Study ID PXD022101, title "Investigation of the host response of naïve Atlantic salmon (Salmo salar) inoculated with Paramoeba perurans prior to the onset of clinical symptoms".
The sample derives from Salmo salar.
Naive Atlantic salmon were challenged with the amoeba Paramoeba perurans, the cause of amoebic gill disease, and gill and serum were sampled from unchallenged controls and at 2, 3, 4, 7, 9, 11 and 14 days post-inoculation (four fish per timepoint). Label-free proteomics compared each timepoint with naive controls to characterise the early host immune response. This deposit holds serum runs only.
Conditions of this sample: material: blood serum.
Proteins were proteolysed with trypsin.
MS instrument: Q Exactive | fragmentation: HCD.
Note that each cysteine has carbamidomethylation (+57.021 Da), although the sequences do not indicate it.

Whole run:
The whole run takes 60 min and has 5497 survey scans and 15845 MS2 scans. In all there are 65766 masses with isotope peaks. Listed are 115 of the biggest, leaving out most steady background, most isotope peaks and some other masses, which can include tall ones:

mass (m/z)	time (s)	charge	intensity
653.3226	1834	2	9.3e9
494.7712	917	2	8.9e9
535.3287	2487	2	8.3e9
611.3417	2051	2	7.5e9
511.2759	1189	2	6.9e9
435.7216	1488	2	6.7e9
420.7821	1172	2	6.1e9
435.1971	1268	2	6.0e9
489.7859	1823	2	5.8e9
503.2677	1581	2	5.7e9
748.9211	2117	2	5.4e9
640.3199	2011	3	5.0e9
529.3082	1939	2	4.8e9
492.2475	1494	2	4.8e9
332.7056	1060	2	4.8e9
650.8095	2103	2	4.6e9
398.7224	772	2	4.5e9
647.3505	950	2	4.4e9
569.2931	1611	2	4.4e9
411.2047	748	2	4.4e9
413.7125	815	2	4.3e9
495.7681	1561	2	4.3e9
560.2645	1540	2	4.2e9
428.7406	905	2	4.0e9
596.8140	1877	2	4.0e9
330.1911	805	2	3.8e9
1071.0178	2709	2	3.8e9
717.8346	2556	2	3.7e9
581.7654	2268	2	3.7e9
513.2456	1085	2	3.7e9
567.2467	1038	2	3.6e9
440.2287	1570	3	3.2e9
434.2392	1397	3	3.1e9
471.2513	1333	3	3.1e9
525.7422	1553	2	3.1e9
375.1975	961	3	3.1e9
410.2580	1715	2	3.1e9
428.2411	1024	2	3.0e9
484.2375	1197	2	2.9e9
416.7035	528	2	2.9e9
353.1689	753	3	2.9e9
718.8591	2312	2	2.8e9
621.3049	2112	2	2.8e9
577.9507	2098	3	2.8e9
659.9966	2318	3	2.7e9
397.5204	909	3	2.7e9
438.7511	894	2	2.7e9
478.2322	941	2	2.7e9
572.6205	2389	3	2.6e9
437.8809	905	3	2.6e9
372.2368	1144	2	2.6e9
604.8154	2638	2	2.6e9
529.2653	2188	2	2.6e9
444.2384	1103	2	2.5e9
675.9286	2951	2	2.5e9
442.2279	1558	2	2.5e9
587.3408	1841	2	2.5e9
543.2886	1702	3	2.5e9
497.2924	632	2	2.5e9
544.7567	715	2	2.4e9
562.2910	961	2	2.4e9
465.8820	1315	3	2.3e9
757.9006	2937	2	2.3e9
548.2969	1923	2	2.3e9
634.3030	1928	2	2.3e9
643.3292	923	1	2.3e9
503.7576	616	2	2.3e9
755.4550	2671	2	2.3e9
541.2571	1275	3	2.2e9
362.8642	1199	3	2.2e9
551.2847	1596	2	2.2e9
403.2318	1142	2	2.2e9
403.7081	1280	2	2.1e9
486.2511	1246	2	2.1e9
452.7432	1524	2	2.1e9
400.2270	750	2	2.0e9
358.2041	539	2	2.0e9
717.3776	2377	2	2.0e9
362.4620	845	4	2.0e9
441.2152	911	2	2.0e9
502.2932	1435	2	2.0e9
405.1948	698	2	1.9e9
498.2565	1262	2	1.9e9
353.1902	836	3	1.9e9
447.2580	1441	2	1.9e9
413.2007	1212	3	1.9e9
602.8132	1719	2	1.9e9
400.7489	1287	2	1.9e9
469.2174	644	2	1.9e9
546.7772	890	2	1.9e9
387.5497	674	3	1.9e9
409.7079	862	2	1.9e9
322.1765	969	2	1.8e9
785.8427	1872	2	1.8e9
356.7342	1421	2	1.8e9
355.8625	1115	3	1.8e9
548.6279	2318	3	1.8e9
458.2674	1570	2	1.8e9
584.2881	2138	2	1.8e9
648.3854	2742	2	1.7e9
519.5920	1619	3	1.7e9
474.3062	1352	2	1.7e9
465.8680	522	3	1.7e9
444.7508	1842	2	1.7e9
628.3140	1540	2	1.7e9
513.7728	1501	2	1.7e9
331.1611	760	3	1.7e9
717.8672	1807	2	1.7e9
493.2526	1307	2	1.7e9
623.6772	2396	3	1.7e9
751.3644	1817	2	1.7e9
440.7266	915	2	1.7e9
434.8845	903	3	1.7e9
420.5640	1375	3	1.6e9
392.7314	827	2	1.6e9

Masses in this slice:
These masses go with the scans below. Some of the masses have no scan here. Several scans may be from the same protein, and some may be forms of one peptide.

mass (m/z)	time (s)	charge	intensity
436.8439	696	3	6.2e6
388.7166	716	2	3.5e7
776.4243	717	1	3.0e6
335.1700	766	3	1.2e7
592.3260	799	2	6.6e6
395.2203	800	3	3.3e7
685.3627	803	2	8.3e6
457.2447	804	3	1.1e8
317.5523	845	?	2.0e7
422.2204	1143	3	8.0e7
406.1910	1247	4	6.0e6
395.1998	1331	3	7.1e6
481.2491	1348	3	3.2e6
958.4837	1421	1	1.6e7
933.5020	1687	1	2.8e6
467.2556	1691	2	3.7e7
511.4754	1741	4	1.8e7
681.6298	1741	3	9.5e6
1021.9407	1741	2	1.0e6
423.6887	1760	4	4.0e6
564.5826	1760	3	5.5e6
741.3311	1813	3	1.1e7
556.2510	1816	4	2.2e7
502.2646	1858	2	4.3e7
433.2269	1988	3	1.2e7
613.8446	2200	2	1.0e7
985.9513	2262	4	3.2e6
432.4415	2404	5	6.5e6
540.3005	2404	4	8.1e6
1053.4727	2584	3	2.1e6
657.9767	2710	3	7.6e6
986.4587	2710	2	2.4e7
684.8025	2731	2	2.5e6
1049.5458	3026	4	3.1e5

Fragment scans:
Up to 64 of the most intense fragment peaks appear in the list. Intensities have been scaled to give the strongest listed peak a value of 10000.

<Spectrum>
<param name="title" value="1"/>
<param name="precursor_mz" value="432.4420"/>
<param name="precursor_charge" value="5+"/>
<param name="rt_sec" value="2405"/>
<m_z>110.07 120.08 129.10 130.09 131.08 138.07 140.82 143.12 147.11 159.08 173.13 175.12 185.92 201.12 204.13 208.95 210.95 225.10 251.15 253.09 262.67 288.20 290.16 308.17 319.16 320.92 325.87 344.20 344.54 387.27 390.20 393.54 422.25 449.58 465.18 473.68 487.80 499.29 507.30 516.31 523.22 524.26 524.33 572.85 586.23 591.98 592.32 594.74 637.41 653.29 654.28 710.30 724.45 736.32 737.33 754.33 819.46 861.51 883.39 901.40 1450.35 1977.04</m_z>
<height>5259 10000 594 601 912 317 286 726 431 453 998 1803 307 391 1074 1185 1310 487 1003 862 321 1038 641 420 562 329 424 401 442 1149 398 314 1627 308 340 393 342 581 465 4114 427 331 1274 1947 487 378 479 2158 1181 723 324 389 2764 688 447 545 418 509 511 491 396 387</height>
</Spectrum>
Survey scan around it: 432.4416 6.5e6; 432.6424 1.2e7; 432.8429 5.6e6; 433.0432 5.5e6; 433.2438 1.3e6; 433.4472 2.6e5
What each peak is:
mz,ion
110.07,imm(H)
120.08,imm(F)
131.08,internal SA-CO
159.08,internal SA
173.13,a2
175.12,y1
201.12,b2
225.10,internal HS
251.15,internal LH
253.09,internal HD
262.67,y4^2
288.20,y2
308.17,internal GLH
344.54,y9^3
387.27,y3
422.25,y7-H2O^2
487.80,y8^2
507.30,y4-NH3
516.31,y9^2
524.33,y4
572.85,y10^2
591.98,y15^3
592.32,y15^3+i
637.41,y5
724.45,y6
861.51,y7
Peptide call: LSALHDETFLGLHSLHVLR
Match confidence: 99%
Source protein: a variant or close relative of Insulin-like growth factor-binding protein complex acid labile subunit (LOC106607361, A0A1S3S5X3)

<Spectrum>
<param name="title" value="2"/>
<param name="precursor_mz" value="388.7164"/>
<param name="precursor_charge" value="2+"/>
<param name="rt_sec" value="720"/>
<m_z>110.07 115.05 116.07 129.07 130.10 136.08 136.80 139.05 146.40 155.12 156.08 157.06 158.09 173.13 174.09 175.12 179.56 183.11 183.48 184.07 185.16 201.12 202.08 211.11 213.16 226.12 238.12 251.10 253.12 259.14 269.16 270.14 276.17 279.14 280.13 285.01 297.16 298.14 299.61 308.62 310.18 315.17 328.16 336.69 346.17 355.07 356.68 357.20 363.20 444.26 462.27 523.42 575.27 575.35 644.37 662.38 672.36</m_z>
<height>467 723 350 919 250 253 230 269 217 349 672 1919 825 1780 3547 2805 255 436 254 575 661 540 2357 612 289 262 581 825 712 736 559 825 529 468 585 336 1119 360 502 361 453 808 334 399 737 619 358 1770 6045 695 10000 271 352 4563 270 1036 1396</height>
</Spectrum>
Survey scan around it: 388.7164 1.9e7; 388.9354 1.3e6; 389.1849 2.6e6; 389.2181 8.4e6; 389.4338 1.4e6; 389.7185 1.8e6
What each peak is:
mz,ion
158.09,y1-NH3
173.13,internal SL-CO
174.09,a2
175.12,y1
183.11,internal SL-H2O
184.07,b2-H2O
185.16,internal LV-CO
201.12,internal SL
202.08,b2
213.16,internal LV
259.14,y2-NH3
276.17,y2
297.16,b3-H2O
298.14,b3-NH3
315.17,b3
346.17,y3-NH3
363.20,y3
444.26,y4-H2O
462.27,y4
575.35,y5
644.37,y6-H2O
662.38,y6
Peptide call: NSLVSTR
Match confidence: 99%
Source protein: Fibronectin (LOC100380696, A0ABM3D8R4)

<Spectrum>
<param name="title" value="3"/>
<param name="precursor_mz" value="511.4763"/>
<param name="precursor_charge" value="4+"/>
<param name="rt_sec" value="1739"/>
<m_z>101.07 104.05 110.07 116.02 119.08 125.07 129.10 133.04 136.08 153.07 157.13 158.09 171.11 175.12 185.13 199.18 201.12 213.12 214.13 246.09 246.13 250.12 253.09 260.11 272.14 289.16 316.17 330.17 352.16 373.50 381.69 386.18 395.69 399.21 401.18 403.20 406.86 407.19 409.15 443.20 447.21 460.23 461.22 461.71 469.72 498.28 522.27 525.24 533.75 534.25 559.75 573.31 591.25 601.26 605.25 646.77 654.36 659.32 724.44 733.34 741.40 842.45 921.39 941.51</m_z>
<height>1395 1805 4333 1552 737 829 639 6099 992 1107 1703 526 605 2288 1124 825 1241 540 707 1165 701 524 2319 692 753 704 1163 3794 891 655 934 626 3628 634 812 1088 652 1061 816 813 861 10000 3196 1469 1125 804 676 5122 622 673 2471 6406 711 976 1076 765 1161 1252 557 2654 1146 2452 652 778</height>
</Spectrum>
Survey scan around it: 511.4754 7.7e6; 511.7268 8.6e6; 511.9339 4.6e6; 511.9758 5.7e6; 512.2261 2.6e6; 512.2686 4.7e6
What each peak is:
mz,ion
101.07,imm(Q)
104.05,imm(M)
110.07,imm(H)
133.04,imm(C(cam))
158.09,y1-NH3
171.11,internal LG
175.12,y1
253.09,b2
260.11,internal MQ
272.14,y2-NH3
289.16,y2
330.17,b6^2
352.16,b3
386.18,y3-NH3
395.69,b7^2
403.20,y3
443.20,y4-NH3
460.23,y4
522.27,b5
525.24,b9^2
573.31,y5
605.25,b10^2
646.77,b11-H2O^2
659.32,b6
733.34,y6
Peptide call: HDVLGHMMQCTCLGNNR
Match confidence: 99%
Source protein: a variant or close relative of Fibronectin (LOC100380696, A0ABM3D8R4)

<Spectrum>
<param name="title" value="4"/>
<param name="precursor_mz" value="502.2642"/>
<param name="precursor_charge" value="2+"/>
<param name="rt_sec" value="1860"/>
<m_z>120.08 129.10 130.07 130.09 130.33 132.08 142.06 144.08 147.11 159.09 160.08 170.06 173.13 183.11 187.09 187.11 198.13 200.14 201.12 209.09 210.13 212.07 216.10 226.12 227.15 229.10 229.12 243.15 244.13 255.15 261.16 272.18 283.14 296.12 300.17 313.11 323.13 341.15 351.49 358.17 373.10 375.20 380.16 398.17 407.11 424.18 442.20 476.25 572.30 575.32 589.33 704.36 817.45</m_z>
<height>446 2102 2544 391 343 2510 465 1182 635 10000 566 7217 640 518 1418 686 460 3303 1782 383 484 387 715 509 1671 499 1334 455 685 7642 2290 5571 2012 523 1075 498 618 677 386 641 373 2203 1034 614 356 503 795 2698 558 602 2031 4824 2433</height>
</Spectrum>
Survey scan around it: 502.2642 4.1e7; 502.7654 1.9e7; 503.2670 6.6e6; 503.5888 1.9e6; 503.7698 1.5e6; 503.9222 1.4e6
What each peak is:
mz,ion
129.10,y1-H2O
130.09,y1-NH3
147.11,y1
159.09,imm(W)
201.12,internal LD-CO
216.10,internal TN
229.12,internal LD
243.15,y2-H2O
244.13,y2-NH3
261.16,y2
272.18,a2
300.17,b2
358.17,y3-NH3
375.20,y3
476.25,y4
572.30,y5-NH3
589.33,y5
704.36,y6
817.45,y7
Peptide call: WLDLTNNK
Match confidence: 99%
Source protein: Insulin-like growth factor-binding protein complex acid labile subunit (LOC106607361, A0A1S3S5X3)

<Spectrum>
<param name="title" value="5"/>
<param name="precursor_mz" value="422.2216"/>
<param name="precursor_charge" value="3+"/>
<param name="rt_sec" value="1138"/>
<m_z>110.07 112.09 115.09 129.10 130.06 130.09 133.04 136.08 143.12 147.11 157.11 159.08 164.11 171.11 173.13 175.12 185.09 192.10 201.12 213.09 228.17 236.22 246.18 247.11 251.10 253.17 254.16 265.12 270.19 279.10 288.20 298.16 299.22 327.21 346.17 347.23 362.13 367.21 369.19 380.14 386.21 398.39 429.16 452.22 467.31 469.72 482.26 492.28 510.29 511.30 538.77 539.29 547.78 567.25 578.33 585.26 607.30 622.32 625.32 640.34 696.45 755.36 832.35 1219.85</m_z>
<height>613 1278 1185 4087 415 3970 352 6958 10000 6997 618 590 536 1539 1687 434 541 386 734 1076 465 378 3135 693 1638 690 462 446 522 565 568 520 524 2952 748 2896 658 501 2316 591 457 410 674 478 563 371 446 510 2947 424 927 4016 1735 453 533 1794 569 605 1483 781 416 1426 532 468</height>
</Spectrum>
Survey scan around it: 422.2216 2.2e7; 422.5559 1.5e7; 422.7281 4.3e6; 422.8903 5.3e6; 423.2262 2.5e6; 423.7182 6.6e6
What each peak is:
mz,ion
112.09,imm(R-NH3)
129.10,y1-H2O
130.09,y1-NH3
136.08,imm(Y)
143.12,a2
147.11,y1
164.11,b3^2
171.11,b2
173.13,internal TV-CO
185.09,internal PD-CO
201.12,internal TV
213.09,internal PD
228.17,y2-H2O
246.18,y2
247.11,internal YT-H2O
251.10,internal DY-CO
254.16,internal RP
265.12,internal YT
270.19,internal LR
279.10,internal DY
299.22,a3
327.21,b3
347.23,y3
362.13,internal TDY-H2O
369.19,internal RPD
380.14,internal TDY
429.16,internal PDTD
469.72,y8^2
492.28,y4-H2O
510.29,y4
511.30,a5
538.77,y9-H2O^2
539.29,b5
547.78,y9^2
607.30,y5-H2O
625.32,y5
640.34,b6
755.36,b7
Peptide call: GLRPDTDYTVK
Match confidence: 99%
Source protein: Fibronectin (LOC100380696, A0ABM3D8R4)

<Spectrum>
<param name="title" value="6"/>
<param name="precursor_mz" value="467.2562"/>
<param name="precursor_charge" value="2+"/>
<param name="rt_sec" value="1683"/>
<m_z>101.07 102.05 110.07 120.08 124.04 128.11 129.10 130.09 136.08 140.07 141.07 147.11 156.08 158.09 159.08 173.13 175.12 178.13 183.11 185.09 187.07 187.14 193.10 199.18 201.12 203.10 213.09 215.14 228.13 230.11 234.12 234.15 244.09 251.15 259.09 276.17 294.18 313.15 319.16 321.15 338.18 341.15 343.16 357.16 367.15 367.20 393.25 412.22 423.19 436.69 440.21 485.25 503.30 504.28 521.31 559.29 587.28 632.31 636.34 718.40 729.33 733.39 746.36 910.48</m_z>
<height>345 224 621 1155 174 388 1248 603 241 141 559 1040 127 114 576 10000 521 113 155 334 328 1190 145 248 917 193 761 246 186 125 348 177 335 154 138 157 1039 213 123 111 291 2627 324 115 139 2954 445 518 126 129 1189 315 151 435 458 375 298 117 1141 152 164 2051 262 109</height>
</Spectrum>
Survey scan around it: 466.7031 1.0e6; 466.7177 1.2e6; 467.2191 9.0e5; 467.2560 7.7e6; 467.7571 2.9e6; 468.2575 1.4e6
What each peak is:
mz,ion
101.07,imm(Q)
120.08,imm(F)
129.10,y1-H2O
130.09,y1-NH3
147.11,y1
173.13,a2
183.11,b2-H2O
185.09,internal PD-CO
201.12,b2
213.09,internal PD
228.13,internal QV
244.09,internal DQ
276.17,y2-H2O
294.18,y2
341.15,internal PDQ
343.16,internal DQV
367.20,y6^2
393.25,y3
440.21,internal PDQV
503.30,y4-H2O
504.28,y4-NH3
521.31,y4
587.28,internal PDQVF
636.34,y5
733.39,y6
Peptide call: SLPDQVFK
Match confidence: 99%
Source protein: Insulin-like growth factor-binding protein complex acid labile subunit (LOC106607361, A0A1S3S5X3)

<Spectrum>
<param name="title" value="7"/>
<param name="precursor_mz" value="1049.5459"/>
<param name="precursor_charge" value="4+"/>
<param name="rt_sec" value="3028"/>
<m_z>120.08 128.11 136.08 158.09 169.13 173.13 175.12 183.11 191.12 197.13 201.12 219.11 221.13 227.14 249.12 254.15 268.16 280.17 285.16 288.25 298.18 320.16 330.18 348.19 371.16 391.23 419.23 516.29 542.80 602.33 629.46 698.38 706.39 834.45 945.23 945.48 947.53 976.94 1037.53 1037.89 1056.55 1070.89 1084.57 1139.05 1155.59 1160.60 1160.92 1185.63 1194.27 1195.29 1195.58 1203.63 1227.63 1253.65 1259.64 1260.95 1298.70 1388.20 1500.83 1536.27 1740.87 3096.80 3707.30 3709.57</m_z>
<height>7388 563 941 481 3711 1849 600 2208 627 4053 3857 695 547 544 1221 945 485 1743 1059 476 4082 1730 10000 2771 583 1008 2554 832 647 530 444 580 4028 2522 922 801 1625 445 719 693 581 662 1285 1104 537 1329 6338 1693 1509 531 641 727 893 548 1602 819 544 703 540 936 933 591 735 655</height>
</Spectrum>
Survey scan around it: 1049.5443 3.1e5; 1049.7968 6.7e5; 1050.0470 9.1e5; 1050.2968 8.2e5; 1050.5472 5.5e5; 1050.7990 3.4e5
What each peak is:
mz,ion
120.08,imm(F)
136.08,imm(Y)
158.09,y1-NH3
169.13,internal PV-CO
173.13,a2
175.12,y1
183.11,b2-H2O
191.12,internal FA-CO
197.13,internal PV
201.12,b2
219.11,internal FA
221.13,internal TF-CO
249.12,internal TF
268.16,internal APV
280.17,internal PVT-H2O
298.18,internal PVT
320.16,internal TFA
330.18,b3-H2O
348.19,b3
371.16,internal TPGD
391.23,a4
419.23,b4
516.29,b5
542.80,y9^2
698.38,b7-H2O
706.39,y6
834.45,y7
947.53,y8
1070.89,y28^3
1084.57,y9
1160.60,y31^3
1185.63,y10
1194.27,y32^3
1259.64,y22^2
Peptide call: VTFAPVTPGDTPQRPLQLPMTTNAYAEITHLQPGTLYR
Match confidence: 90%
Source protein: a variant or close relative of Fibronectin (LOC100380696, A0ABM3D8R4)

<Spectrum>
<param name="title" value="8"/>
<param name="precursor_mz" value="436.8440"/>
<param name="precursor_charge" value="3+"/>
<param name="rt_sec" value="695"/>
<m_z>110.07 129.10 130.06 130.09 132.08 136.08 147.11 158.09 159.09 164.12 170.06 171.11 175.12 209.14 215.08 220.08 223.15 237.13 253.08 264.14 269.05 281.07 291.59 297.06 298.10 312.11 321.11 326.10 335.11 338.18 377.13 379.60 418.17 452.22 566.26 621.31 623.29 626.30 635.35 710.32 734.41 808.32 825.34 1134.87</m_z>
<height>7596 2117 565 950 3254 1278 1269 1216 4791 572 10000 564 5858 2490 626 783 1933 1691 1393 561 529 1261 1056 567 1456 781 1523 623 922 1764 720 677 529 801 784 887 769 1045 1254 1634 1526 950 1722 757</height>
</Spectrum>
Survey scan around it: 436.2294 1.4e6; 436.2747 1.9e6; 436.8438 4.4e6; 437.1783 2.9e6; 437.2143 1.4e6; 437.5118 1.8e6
What each peak is:
mz,ion
110.07,imm(H)
136.08,imm(Y)
158.09,y1-NH3
159.09,imm(W)
175.12,y1
338.18,y2
452.22,y3
566.26,y4
623.29,y5
710.32,y6
808.32,y7-NH3
825.34,y7
Peptide call: WCHDSGNNYR
Match confidence: 99%
Source protein: a variant or close relative of Fibronectin (LOC100380696, A0ABM3D8R4)

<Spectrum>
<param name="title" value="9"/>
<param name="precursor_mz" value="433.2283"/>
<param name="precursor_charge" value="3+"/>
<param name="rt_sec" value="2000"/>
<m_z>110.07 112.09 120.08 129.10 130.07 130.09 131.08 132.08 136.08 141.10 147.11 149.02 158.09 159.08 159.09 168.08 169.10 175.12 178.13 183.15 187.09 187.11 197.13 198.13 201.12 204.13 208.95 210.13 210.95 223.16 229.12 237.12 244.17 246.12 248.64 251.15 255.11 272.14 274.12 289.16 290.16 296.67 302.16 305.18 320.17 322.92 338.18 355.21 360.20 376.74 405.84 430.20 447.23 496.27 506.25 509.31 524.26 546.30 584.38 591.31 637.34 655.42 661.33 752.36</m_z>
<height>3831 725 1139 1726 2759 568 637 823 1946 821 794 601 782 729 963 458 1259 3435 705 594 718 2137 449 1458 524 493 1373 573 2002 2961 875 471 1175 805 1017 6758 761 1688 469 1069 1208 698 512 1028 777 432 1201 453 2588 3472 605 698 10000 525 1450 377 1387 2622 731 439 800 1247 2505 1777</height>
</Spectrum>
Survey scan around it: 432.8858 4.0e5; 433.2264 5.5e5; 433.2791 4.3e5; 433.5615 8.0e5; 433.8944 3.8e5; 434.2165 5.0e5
What each peak is:
mz,ion
110.07,imm(H)
112.09,imm(R-NH3)
131.08,internal SA-CO
158.09,y1-NH3
159.08,internal SA
159.09,imm(W)
169.10,internal VS-H2O
175.12,y1
187.11,internal VS
201.12,internal LS
223.16,a2
229.12,internal LD
246.12,internal SW-CO
251.15,b2
272.14,y2-NH3
274.12,internal SW
289.16,y2
320.17,b3-H2O
338.18,b3
360.20,y3
430.20,y4-NH3
447.23,y4
496.27,a4
506.25,b4-H2O
524.26,b4
546.30,y5
637.34,b5
661.33,y6
Peptide call: HLSWLDVSANR
Match confidence: 99%
Source protein: a variant or close relative of Insulin-like growth factor-binding protein complex acid labile subunit (LOC106607361, A0A1S3S5X3)

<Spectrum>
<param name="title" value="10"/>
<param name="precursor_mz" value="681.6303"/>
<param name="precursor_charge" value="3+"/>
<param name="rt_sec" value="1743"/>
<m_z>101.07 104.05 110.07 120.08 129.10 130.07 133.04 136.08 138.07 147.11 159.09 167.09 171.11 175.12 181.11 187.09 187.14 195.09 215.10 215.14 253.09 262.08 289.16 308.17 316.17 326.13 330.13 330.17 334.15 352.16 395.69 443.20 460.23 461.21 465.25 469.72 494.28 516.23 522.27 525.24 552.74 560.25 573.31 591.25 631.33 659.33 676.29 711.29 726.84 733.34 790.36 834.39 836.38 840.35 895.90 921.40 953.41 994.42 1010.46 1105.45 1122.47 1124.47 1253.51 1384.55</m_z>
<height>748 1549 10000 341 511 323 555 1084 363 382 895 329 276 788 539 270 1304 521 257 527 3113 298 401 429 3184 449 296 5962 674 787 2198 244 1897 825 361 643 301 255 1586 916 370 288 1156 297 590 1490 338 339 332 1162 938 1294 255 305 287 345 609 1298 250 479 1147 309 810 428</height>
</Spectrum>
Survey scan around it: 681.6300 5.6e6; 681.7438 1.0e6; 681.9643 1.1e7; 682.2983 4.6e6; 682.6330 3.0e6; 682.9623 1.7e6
The same neutral mass as scan 3, in a different charge state and at about the same time. Recurring here: that scan's b6^2, b7^2, b9^2, y1, y2, y4, y5 and y6.
What each peak is:
mz,ion
101.07,imm(Q)
104.05,imm(M)
110.07,imm(H)
133.04,imm(C(cam))
167.09,internal GH-CO
171.11,internal LG
175.12,y1
195.09,internal GH
215.10,internal DV
253.09,b2
262.08,internal CT
289.16,y2
308.17,internal LGH
326.13,internal GHM
330.17,b6^2
334.15,b3-H2O
352.16,b3
395.69,b7^2
443.20,y4-NH3
460.23,y4
461.21,b8^2
465.25,b4
516.23,b9-H2O^2
522.27,b5
525.24,b9^2
552.74,y9-H2O^2
573.31,y5
631.33,a6
659.33,b6
733.34,y6
790.36,b7
834.39,y7
895.90,y15^2
921.40,b8
953.41,y16^2
994.42,y8
1105.45,y9-NH3
1122.47,y9
1253.51,y10
1384.55,y11
Peptide call: HDVLGHMMQCTCLGNNR
Match confidence: 99%
Source protein: a variant or close relative of Fibronectin (LOC100380696, A0ABM3D8R4)

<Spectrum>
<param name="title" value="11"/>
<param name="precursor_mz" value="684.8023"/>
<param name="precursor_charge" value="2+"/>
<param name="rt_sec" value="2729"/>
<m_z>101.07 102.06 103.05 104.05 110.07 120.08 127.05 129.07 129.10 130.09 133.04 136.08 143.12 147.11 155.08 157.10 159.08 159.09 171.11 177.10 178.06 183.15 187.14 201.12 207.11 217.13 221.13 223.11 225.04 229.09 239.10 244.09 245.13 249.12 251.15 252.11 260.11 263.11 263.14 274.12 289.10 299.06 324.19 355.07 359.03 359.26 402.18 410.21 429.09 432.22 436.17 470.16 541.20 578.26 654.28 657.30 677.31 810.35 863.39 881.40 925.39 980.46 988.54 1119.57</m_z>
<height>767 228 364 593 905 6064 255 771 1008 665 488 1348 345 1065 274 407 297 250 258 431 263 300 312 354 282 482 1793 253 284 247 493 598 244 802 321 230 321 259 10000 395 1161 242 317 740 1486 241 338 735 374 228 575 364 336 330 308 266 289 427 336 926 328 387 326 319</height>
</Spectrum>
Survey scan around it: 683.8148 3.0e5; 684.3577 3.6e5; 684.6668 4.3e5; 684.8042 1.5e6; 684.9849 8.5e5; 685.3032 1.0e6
What each peak is:
mz,ion
101.07,imm(Q)
120.08,imm(F)
133.04,imm(C(cam))
229.09,b3
245.13,y2-H2O
263.14,y2
402.18,internal LCQ
410.21,y3
436.17,internal CQF
470.16,b6-NH3
541.20,b7-NH3
654.28,b8-NH3
Peptide call: GGNSNGALCQFPF
Match confidence: 45%
Source protein: Fibronectin (LOC100380696, A0ABM3D8R4), if the peptide is right

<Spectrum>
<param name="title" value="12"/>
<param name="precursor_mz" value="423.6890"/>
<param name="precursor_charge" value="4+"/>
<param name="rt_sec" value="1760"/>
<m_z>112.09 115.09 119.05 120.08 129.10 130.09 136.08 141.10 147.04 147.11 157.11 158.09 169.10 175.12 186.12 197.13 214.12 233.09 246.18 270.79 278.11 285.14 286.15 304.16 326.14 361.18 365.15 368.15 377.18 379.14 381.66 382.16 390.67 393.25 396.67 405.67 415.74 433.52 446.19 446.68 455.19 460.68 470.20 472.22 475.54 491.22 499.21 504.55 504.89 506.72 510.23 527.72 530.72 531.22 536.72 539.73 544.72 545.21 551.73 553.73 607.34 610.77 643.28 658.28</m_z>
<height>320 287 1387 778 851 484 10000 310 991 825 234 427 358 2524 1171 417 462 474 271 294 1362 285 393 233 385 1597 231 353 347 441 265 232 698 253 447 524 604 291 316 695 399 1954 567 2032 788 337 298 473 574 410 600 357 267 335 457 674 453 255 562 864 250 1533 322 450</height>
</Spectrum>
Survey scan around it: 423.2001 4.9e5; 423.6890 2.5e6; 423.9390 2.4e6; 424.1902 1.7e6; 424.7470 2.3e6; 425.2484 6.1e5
What each peak is:
mz,ion
112.09,imm(R-NH3)
136.08,imm(Y)
157.11,y1-H2O
158.09,y1-NH3
175.12,y1
186.12,internal NV-CO
214.12,internal NV
278.11,b2
285.14,y5-NH3^2
286.15,y2-H2O
304.16,y2
361.18,y3
377.18,b3
470.20,y8^2
472.22,y4-NH3
491.22,b4
551.73,y9^2
658.28,y11^2
Peptide call: YNVNVYEVSPQGER, carrying a calcium ion in place of two protons (+37.947 Da) at an undetermined site
Match confidence: 90%
Source protein: Fibronectin (LOC100380696, A0ABM3D8R4)

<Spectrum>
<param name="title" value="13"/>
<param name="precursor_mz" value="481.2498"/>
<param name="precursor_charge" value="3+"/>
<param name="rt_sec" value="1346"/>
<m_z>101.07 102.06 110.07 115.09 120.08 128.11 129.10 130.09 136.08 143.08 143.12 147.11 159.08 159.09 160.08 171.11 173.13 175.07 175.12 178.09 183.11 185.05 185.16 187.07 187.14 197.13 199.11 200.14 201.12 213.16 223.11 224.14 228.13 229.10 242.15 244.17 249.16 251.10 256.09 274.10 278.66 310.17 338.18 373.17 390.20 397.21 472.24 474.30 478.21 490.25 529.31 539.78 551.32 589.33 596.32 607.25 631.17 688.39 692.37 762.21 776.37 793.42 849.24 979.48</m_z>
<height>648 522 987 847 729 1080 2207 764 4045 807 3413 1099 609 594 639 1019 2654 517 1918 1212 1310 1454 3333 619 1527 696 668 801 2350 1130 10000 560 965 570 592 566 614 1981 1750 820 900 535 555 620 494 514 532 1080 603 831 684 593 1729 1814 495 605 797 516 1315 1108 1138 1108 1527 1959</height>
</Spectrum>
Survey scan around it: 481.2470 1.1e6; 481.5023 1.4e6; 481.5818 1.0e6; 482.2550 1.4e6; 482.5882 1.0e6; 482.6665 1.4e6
What each peak is:
mz,ion
102.06,imm(E)
129.10,y1-H2O
130.09,y1-NH3
136.08,imm(Y)
147.11,y1
223.11,a2
244.17,y2
251.10,b2
397.21,y6^2
490.25,y8^2
529.31,y4
539.78,y9^2
596.32,y10^2
692.37,y5
793.42,y6
979.48,y8
Peptide call: SYLVGETYERPK
Match confidence: 99%
Source protein: a variant or close relative of Fibronectin (LOC100380696, A0ABM3D8R4)

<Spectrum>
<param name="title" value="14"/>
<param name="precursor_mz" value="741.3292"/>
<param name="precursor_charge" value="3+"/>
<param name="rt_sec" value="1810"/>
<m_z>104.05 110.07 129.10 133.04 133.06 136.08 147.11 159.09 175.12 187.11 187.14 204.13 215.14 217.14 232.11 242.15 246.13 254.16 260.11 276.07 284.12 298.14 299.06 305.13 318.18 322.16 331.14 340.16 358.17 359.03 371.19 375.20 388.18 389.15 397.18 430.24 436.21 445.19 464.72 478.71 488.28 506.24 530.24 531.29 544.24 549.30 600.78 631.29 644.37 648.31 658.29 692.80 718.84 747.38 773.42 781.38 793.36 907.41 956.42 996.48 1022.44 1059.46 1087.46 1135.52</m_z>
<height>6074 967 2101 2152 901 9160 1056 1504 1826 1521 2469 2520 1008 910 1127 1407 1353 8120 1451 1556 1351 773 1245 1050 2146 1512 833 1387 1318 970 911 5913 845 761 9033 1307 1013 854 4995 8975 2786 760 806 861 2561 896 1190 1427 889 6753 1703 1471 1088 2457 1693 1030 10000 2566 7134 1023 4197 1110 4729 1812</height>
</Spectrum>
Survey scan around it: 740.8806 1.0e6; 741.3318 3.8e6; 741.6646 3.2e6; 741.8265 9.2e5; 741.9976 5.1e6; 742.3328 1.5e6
What each peak is:
mz,ion
104.05,imm(M)
110.07,imm(H)
129.10,y1-H2O
133.04,imm(C(cam))
136.08,imm(Y)
147.11,y1
187.11,y2-NH3
204.13,y2
232.11,internal CV-CO
254.16,b2
260.11,internal CV
276.07,internal DC
318.18,y3
331.14,internal CLG
358.17,y4-NH3
375.20,y4
388.18,b7-H2O^2
389.15,internal LDC
397.18,b7^2
445.19,internal CLGN
478.71,b8^2
488.28,y5
544.24,b9^2
600.78,b10^2
631.29,y6-NH3
648.31,y6
658.29,b11^2
747.38,y7
793.36,b7
907.41,y8
956.42,b8
1022.44,y9
1087.46,b9
1135.52,y10
Peptide call: RPHETGDYMLDCVCLGNGK
Match confidence: 99%
Source protein: Fibronectin (LOC100380696, A0ABM3D8R4)

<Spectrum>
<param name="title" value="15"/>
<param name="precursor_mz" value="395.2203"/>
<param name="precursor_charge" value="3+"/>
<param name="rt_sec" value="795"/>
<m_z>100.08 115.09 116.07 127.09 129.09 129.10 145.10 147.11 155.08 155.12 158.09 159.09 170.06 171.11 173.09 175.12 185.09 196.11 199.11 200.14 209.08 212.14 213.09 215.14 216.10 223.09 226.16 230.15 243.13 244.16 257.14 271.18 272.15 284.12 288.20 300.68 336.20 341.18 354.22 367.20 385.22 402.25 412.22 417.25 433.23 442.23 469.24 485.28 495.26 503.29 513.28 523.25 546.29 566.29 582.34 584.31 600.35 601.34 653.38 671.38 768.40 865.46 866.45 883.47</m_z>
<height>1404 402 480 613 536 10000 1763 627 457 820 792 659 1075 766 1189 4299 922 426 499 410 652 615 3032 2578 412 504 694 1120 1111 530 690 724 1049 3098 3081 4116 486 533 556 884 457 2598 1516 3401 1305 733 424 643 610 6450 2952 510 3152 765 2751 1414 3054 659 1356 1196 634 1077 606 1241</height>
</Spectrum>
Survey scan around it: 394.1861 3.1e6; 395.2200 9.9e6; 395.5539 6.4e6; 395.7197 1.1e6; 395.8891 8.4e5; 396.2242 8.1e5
What each peak is:
mz,ion
145.10,a2
155.08,b2-H2O
158.09,y1-NH3
171.11,internal PT-CO
173.09,b2
175.12,y1
185.09,internal PD-CO
199.11,internal PT
212.14,internal TK-H2O
213.09,internal PD
216.10,internal TN
226.16,internal KP
230.15,internal TK
257.14,b5^2
271.18,y2-NH3
284.12,internal PDA
288.20,y2
300.68,y5^2
336.20,y6^2
341.18,b7^2
385.22,y3-NH3
402.25,y3
412.22,internal KPDA
433.23,y8-H2O^2
442.23,y8^2
485.28,y4-H2O
495.26,b5-H2O
503.29,y4
513.28,b5
566.29,b6-H2O
582.34,y5-H2O
584.31,b6
600.35,y5
653.38,y6-H2O
671.38,y6
768.40,y7-H2O
865.46,y8-H2O
866.45,y8-NH3
883.47,y8
Peptide call: ATKPDAPTNLR
Match confidence: 99%
Source protein: Fibronectin (LOC100380696, A0ABM3D8R4)

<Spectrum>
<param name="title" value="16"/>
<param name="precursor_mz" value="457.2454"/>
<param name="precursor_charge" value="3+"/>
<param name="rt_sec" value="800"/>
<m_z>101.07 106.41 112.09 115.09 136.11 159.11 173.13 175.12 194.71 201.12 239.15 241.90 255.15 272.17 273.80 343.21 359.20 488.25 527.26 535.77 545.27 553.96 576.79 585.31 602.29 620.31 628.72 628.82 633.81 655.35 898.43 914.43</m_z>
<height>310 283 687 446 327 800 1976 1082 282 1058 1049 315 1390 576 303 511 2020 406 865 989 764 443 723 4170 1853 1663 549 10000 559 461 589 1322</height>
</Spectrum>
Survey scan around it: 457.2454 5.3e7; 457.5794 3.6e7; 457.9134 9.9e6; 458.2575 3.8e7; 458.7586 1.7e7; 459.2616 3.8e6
What each peak is:
mz,ion
101.07,imm(Q)
112.09,imm(R-NH3)
173.13,a2
175.12,y1
201.12,b2
255.15,y2-NH3
272.17,y2
343.21,internal SVR
359.20,y3
488.25,y4
527.26,y5-H2O
535.77,y10^2
545.27,y5
576.79,y11-NH3^2
585.31,y11^2
602.29,y6
620.31,y12-NH3^2
628.82,y12^2
914.43,y9
Peptide call: LSVRPSQGGESPR
Match confidence: 99%
Source protein: Fibronectin (LOC100380696, A0ABM3D8R4)

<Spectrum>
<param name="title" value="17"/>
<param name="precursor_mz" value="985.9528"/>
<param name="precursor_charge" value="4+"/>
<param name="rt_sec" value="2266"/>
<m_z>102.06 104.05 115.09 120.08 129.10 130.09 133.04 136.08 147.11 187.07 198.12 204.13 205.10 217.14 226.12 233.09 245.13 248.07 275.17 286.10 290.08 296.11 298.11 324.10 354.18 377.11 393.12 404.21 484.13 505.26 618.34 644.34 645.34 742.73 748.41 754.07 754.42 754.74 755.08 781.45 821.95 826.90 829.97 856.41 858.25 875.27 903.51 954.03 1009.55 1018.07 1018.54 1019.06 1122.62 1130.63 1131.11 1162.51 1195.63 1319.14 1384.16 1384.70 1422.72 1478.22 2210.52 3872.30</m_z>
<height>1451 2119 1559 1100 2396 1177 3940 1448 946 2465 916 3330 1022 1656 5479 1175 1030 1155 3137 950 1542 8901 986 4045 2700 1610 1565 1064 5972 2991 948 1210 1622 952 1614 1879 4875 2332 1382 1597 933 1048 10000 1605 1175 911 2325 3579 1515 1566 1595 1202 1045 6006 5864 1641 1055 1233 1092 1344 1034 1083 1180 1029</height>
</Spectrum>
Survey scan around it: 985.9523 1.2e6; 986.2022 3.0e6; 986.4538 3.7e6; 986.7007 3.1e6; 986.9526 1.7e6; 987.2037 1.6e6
What each peak is:
mz,ion
102.06,imm(E)
104.05,imm(M)
120.08,imm(F)
129.10,y1-H2O
130.09,y1-NH3
133.04,a1
136.08,imm(Y)
147.11,y1
187.07,internal GE
198.12,internal PQ-CO
204.13,y2
226.12,internal PQ
248.07,internal SC
275.17,y3
290.08,internal CE
296.11,a2
324.10,b2
354.18,internal PQQ
377.11,internal SCE
404.21,y4
484.13,b3
505.26,y5
618.34,y6
754.07,y21^3
781.45,y15^2
829.97,y16^2
858.25,b7-NH3
875.27,b7
903.51,y17^2
954.03,y18^2
1009.55,y19-NH3^2
1018.07,y19^2
1130.63,y21^2
Peptide call: CYCYGNGIGEMSCEPQQTFPGGHRPVQVIITEAGK
Match confidence: 90%
Source protein: Fibronectin (LOC100380696, A0ABM3D8R4)

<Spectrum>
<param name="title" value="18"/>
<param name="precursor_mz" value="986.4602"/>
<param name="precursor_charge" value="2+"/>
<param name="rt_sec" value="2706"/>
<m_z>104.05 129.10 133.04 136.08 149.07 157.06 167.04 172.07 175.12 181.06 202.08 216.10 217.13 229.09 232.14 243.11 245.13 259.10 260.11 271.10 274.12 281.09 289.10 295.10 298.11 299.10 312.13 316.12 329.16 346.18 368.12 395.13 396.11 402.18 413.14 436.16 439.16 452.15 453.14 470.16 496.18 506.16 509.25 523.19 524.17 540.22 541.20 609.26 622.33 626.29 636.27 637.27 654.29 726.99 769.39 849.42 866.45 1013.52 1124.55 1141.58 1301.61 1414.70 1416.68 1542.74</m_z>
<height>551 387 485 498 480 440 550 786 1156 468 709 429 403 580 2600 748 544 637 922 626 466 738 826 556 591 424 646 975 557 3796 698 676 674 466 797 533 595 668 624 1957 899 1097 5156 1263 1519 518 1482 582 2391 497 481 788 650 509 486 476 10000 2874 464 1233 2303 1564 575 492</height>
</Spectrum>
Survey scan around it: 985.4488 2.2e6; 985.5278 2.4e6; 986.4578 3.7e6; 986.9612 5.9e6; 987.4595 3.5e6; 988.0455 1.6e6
What each peak is:
mz,ion
133.04,imm(C(cam))
136.08,imm(Y)
172.07,internal GN
175.12,y1
202.08,internal NS
217.13,internal FP-CO
229.09,b3
232.14,y2
243.11,internal NGA
245.13,internal FP
259.10,internal GNS
274.12,internal LC
289.10,internal CQ
298.11,b4-H2O
299.10,b4-NH3
316.12,b4
329.16,y3-NH3
346.18,y3
402.18,internal LCQ
413.14,b5-NH3
436.16,internal CQF
470.16,b6-NH3
509.25,y4
540.22,b7-H2O
541.20,b7-NH3
622.33,y5
654.29,b8-NH3
769.39,y6
849.42,y7-NH3
866.45,y7
1013.52,y8
1124.55,y9-NH3
1141.58,y9
1301.61,y10
1414.70,y11
Peptide call: GGNSNGALCQFPFLYNGR
Match confidence: 99%
Source protein: Fibronectin (LOC100380696, A0ABM3D8R4)

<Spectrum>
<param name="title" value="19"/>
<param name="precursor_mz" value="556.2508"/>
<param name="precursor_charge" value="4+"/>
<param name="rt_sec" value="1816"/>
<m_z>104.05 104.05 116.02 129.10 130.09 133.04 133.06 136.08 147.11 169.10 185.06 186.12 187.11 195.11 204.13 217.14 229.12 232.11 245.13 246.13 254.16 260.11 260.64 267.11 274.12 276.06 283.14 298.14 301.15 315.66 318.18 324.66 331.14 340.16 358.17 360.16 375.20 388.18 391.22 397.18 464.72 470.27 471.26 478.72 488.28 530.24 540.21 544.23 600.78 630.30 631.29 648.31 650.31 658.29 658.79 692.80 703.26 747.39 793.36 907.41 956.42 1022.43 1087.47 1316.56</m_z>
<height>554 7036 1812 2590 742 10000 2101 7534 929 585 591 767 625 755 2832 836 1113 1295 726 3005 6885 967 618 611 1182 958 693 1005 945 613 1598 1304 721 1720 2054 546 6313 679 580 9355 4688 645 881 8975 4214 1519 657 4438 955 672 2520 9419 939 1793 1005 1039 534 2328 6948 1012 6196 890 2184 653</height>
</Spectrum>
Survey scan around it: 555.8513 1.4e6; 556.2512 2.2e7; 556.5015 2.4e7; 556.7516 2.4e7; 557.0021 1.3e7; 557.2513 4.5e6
Same neutral mass as scan 14, at another charge and at about the same time. Shared peaks include scan 14's y2, y3, y4, y5, y6, y7, y8 and y9.
What each peak is:
mz,ion
104.05,imm(M)
129.10,y1-H2O
130.09,y1-NH3
133.04,imm(C(cam))
136.08,imm(Y)
147.11,y1
186.12,y2-H2O
187.11,y2-NH3
204.13,y2
217.14,internal ML-CO
229.12,internal LD
232.11,internal CV-CO
245.13,internal ML
246.13,internal CL-CO
254.16,b2
260.11,internal CV
260.64,b4^2
274.12,internal CL
276.06,internal DC
301.15,y3-NH3
318.18,y3
324.66,y6^2
331.14,internal CLG
358.17,y4-NH3
360.16,internal MLD
375.20,y4
388.18,b7-H2O^2
391.22,b3
397.18,b7^2
471.26,y5-NH3
478.72,b8^2
488.28,y5
544.23,b9^2
600.78,b10^2
631.29,y6-NH3
648.31,y6
658.29,b11^2
747.39,y7
793.36,b7
907.41,y8
956.42,b8
1022.43,y9
1087.47,b9
Peptide call: RPHETGDYMLDCVCLGNGK
Match confidence: 99%
Source protein: Fibronectin (LOC100380696, A0ABM3D8R4)

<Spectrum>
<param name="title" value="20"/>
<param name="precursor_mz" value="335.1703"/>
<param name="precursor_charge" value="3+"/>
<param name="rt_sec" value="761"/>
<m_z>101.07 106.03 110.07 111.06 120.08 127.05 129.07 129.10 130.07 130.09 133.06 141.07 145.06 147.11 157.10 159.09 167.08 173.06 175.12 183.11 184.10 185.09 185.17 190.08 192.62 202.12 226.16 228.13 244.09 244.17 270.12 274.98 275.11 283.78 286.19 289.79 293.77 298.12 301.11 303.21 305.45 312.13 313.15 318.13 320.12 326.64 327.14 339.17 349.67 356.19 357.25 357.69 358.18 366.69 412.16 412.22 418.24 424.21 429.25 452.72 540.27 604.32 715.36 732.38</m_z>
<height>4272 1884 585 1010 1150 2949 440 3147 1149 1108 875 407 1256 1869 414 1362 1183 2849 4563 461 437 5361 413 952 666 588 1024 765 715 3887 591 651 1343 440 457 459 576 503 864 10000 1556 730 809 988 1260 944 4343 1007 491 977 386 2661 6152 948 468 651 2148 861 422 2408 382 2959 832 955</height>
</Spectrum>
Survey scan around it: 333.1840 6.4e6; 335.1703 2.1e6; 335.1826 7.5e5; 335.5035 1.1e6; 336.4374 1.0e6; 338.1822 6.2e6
What each peak is:
mz,ion
101.07,imm(Q)
129.10,a2
145.06,internal GD-CO
157.10,b2
159.09,imm(W)
173.06,internal GD
175.12,y1
244.09,internal DQ
286.19,y2-NH3
301.11,internal GDQ
303.21,y2
357.69,y5-H2O^2
358.18,y5-NH3^2
366.69,y5^2
418.24,y3
424.21,y6^2
452.72,y7^2
604.32,y4
715.36,y5-NH3
732.38,y5
Peptide call: VGDQWDKR
Match confidence: 99%
Source protein: Fibronectin (LOC100380696, A0ABM3D8R4)

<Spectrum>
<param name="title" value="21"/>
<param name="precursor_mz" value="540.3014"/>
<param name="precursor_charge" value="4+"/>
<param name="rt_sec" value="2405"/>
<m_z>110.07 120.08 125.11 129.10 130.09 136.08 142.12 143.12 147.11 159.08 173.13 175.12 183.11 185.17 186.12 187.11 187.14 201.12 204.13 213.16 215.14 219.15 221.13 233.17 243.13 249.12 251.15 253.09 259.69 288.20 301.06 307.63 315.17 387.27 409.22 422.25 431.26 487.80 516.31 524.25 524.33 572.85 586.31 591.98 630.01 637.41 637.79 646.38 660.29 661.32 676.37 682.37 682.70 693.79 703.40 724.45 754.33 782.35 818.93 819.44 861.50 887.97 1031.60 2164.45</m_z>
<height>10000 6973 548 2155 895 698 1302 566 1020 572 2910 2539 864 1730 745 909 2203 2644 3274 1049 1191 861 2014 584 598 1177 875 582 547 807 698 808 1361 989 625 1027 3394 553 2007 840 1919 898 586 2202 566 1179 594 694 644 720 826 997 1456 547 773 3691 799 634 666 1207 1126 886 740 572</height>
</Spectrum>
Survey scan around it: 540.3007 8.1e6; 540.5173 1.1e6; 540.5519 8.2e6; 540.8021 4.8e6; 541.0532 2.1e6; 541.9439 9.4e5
The same neutral mass as scan 1, in a different charge state and at about the same time. The peaks in common include that scan's y4, y5, y6, y7, y8^2, y9^2, y10^2 and y15^3.
What each peak is:
mz,ion
110.07,imm(H)
120.08,imm(F)
159.08,internal SA
173.13,a2
175.12,y1
183.11,b2-H2O
185.17,internal VL-CO
201.12,b2
213.16,internal VL
221.13,internal TF-CO
249.12,internal TF
251.15,internal LH
253.09,internal HD
288.20,y2
387.27,y3
409.22,internal SALH
422.25,y7-H2O^2
431.26,y7^2
487.80,y8^2
516.31,y9^2
524.33,y4
572.85,y10^2
591.98,y15^3
637.41,y5
646.38,y11^2
682.37,y18^3
682.70,y18^3+i
724.45,y6
818.93,y14^2
819.44,y14^2+i
861.50,y7
1031.60,y9
Peptide call: LSALHDETFLGLHSLHVLR
Match confidence: 99%
Source protein: a variant or close relative of Insulin-like growth factor-binding protein complex acid labile subunit (LOC106607361, A0A1S3S5X3)

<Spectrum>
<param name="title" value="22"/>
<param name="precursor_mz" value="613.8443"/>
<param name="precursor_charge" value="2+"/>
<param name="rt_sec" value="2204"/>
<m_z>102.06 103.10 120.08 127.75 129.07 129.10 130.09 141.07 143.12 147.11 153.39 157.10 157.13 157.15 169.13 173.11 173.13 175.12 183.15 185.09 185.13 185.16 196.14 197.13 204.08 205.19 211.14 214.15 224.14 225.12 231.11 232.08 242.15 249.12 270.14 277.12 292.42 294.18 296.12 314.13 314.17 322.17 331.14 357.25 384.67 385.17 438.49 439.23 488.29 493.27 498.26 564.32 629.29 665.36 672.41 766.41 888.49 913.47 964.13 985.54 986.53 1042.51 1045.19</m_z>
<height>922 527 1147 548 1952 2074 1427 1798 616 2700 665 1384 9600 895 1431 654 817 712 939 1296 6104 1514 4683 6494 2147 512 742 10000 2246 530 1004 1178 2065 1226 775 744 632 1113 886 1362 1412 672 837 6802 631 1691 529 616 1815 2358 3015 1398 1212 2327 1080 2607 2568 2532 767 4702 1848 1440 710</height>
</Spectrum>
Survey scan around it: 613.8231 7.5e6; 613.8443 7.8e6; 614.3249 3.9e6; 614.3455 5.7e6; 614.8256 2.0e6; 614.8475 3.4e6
What each peak is:
mz,ion
102.06,imm(E)
129.10,y1-H2O
130.09,y1-NH3
147.11,y1
214.15,a2
224.14,b2-H2O
225.12,b2-NH3
242.15,b2
296.12,internal PSE-H2O
314.13,internal PSE
322.17,b3-NH3
357.25,y3
385.17,internal PSEA
488.29,y4
493.27,y9^2
498.26,internal PSEAL
672.41,y6
888.49,y8
985.54,y9
Peptide call: QLPSEALMPLK
Match confidence: 99%
Source protein: Insulin-like growth factor-binding protein complex acid labile subunit (LOC106607361, A0A1S3S5X3)
Looks chimeric with: ALEFTTGGGVFK, 2+, precursor 613.82. Ions: b2 185.13, y2 294.18, b3 314.17, y6 564.32, y7 665.36, y8 766.41, y9 913.47, y10 1042.51

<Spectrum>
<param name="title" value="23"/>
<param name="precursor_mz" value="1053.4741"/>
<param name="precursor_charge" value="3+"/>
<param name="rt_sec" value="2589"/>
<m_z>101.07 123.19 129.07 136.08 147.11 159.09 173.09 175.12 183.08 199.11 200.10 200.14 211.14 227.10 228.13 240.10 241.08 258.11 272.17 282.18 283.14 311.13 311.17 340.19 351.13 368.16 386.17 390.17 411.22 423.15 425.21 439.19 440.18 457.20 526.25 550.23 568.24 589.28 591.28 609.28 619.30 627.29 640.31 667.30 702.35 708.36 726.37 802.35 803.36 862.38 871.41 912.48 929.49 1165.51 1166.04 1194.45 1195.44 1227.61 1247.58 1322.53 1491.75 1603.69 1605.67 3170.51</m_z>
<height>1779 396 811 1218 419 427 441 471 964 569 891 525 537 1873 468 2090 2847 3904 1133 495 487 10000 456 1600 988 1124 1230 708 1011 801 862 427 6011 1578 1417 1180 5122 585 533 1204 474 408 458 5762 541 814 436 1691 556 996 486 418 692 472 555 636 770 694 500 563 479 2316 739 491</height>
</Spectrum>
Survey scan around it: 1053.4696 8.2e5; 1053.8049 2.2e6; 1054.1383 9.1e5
What each peak is:
mz,ion
101.07,imm(Q)
136.08,imm(Y)
175.12,y1
183.08,b2
199.11,internal PE-CO
200.10,internal AQ
200.14,internal QV-CO
211.14,internal PL
227.10,internal PE
228.13,internal QV
240.10,internal QE-H2O
258.11,internal QE
282.18,internal PLA
283.14,a3
311.13,b3
340.19,internal PEL
368.16,internal QEQ-H2O
386.17,internal QEQ
390.17,internal YPE
411.22,internal PELA
423.15,b4-NH3
425.21,y3
440.18,b4
457.20,internal AQEQ
526.25,internal PELAD
550.23,b5-H2O
568.24,b5
619.30,y5
627.29,internal PLAQGC
667.30,b6
802.35,y14^2
862.38,y7
1194.45,y10
1322.53,y11
1603.69,y14
Peptide call: (pyro)-QAQEQVYPELADTVPLAQGCDENGHSYR
Match confidence: 90%
Source protein: Fibronectin (LOC100380696, A0ABM3D8R4)

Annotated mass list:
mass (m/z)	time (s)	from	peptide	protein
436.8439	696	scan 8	WCHDSGNNYR	a variant or close relative of Fibronectin (A0ABM3D8R4)
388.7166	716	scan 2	NSLVSTR	Fibronectin (A0ABM3D8R4)
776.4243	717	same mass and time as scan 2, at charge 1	NSLVSTR	Fibronectin (A0ABM3D8R4)
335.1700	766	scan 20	VGDQWDKR	Fibronectin (A0ABM3D8R4)
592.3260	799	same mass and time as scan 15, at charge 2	ATKPDAPTNLR	Fibronectin (A0ABM3D8R4)
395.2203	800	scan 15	ATKPDAPTNLR	Fibronectin (A0ABM3D8R4)
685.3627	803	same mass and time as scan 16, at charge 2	LSVRPSQGGESPR	Fibronectin (A0ABM3D8R4)
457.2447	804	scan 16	LSVRPSQGGESPR	Fibronectin (A0ABM3D8R4)
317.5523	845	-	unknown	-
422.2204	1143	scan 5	GLRPDTDYTVK	Fibronectin (A0ABM3D8R4)
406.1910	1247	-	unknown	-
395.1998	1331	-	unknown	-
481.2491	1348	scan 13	SYLVGETYERPK	a variant or close relative of Fibronectin (A0ABM3D8R4)
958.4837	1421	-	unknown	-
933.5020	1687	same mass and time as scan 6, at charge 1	SLPDQVFK	Insulin-like growth factor-binding protein complex acid labile subunit (A0A1S3S5X3)
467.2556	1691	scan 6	SLPDQVFK	Insulin-like growth factor-binding protein complex acid labile subunit (A0A1S3S5X3)
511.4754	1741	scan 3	HDVLGHMMQCTCLGNNR	a variant or close relative of Fibronectin (A0ABM3D8R4)
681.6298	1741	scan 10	HDVLGHMMQCTCLGNNR	a variant or close relative of Fibronectin (A0ABM3D8R4)
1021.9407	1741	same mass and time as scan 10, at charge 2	HDVLGHMMQCTCLGNNR	a variant or close relative of Fibronectin (A0ABM3D8R4)
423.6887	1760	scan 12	YNVNVYEVSPQGER with a calcium ion in place of two protons (+37.947 Da); the site is not settled	Fibronectin (A0ABM3D8R4)
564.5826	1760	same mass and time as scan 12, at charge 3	YNVNVYEVSPQGER, carrying a calcium ion in place of two protons (+37.947 Da) at an undetermined site	Fibronectin (A0ABM3D8R4)
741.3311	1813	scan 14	RPHETGDYMLDCVCLGNGK	Fibronectin (A0ABM3D8R4)
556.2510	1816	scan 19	RPHETGDYMLDCVCLGNGK	Fibronectin (A0ABM3D8R4)
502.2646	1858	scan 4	WLDLTNNK	Insulin-like growth factor-binding protein complex acid labile subunit (A0A1S3S5X3)
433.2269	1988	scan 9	HLSWLDVSANR	a variant or close relative of Insulin-like growth factor-binding protein complex acid labile subunit (A0A1S3S5X3)
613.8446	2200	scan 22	QLPSEALMPLK	Insulin-like growth factor-binding protein complex acid labile subunit (A0A1S3S5X3)
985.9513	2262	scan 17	CYCYGNGIGEMSCEPQQTFPGGHRPVQVIITEAGK	Fibronectin (A0ABM3D8R4)
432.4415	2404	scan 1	LSALHDETFLGLHSLHVLR	a variant or close relative of Insulin-like growth factor-binding protein complex acid labile subunit (A0A1S3S5X3)
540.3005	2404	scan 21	LSALHDETFLGLHSLHVLR	a variant or close relative of Insulin-like growth factor-binding protein complex acid labile subunit (A0A1S3S5X3)
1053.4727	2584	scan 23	(pyro)-QAQEQVYPELADTVPLAQGCDENGHSYR	Fibronectin (A0ABM3D8R4)
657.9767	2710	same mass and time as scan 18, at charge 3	GGNSNGALCQFPFLYNGR	Fibronectin (A0ABM3D8R4)
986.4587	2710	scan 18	GGNSNGALCQFPFLYNGR	Fibronectin (A0ABM3D8R4)
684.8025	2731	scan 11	GGNSNGALCQFPF (only a guess)	Fibronectin (A0ABM3D8R4), if the peptide is right
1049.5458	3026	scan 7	VTFAPVTPGDTPQRPLQLPMTTNAYAEITHLQPGTLYR	a variant or close relative of Fibronectin (A0ABM3D8R4)

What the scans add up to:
- Scans 1, 4, 6, 9, 21 and 22: 5 peptides of Insulin-like growth factor-binding protein complex acid labile subunit (LOC106607361, A0A1S3S5X3) or of its close relatives.
- Scans 2, 3, 5, 7, 8, 10, 12, 13, 14, 15, 16, 17, 18, 19, 20 and 23: 14 peptides of Fibronectin (LOC100380696, A0ABM3D8R4) or of its close relatives. Scan 11 may belong here too.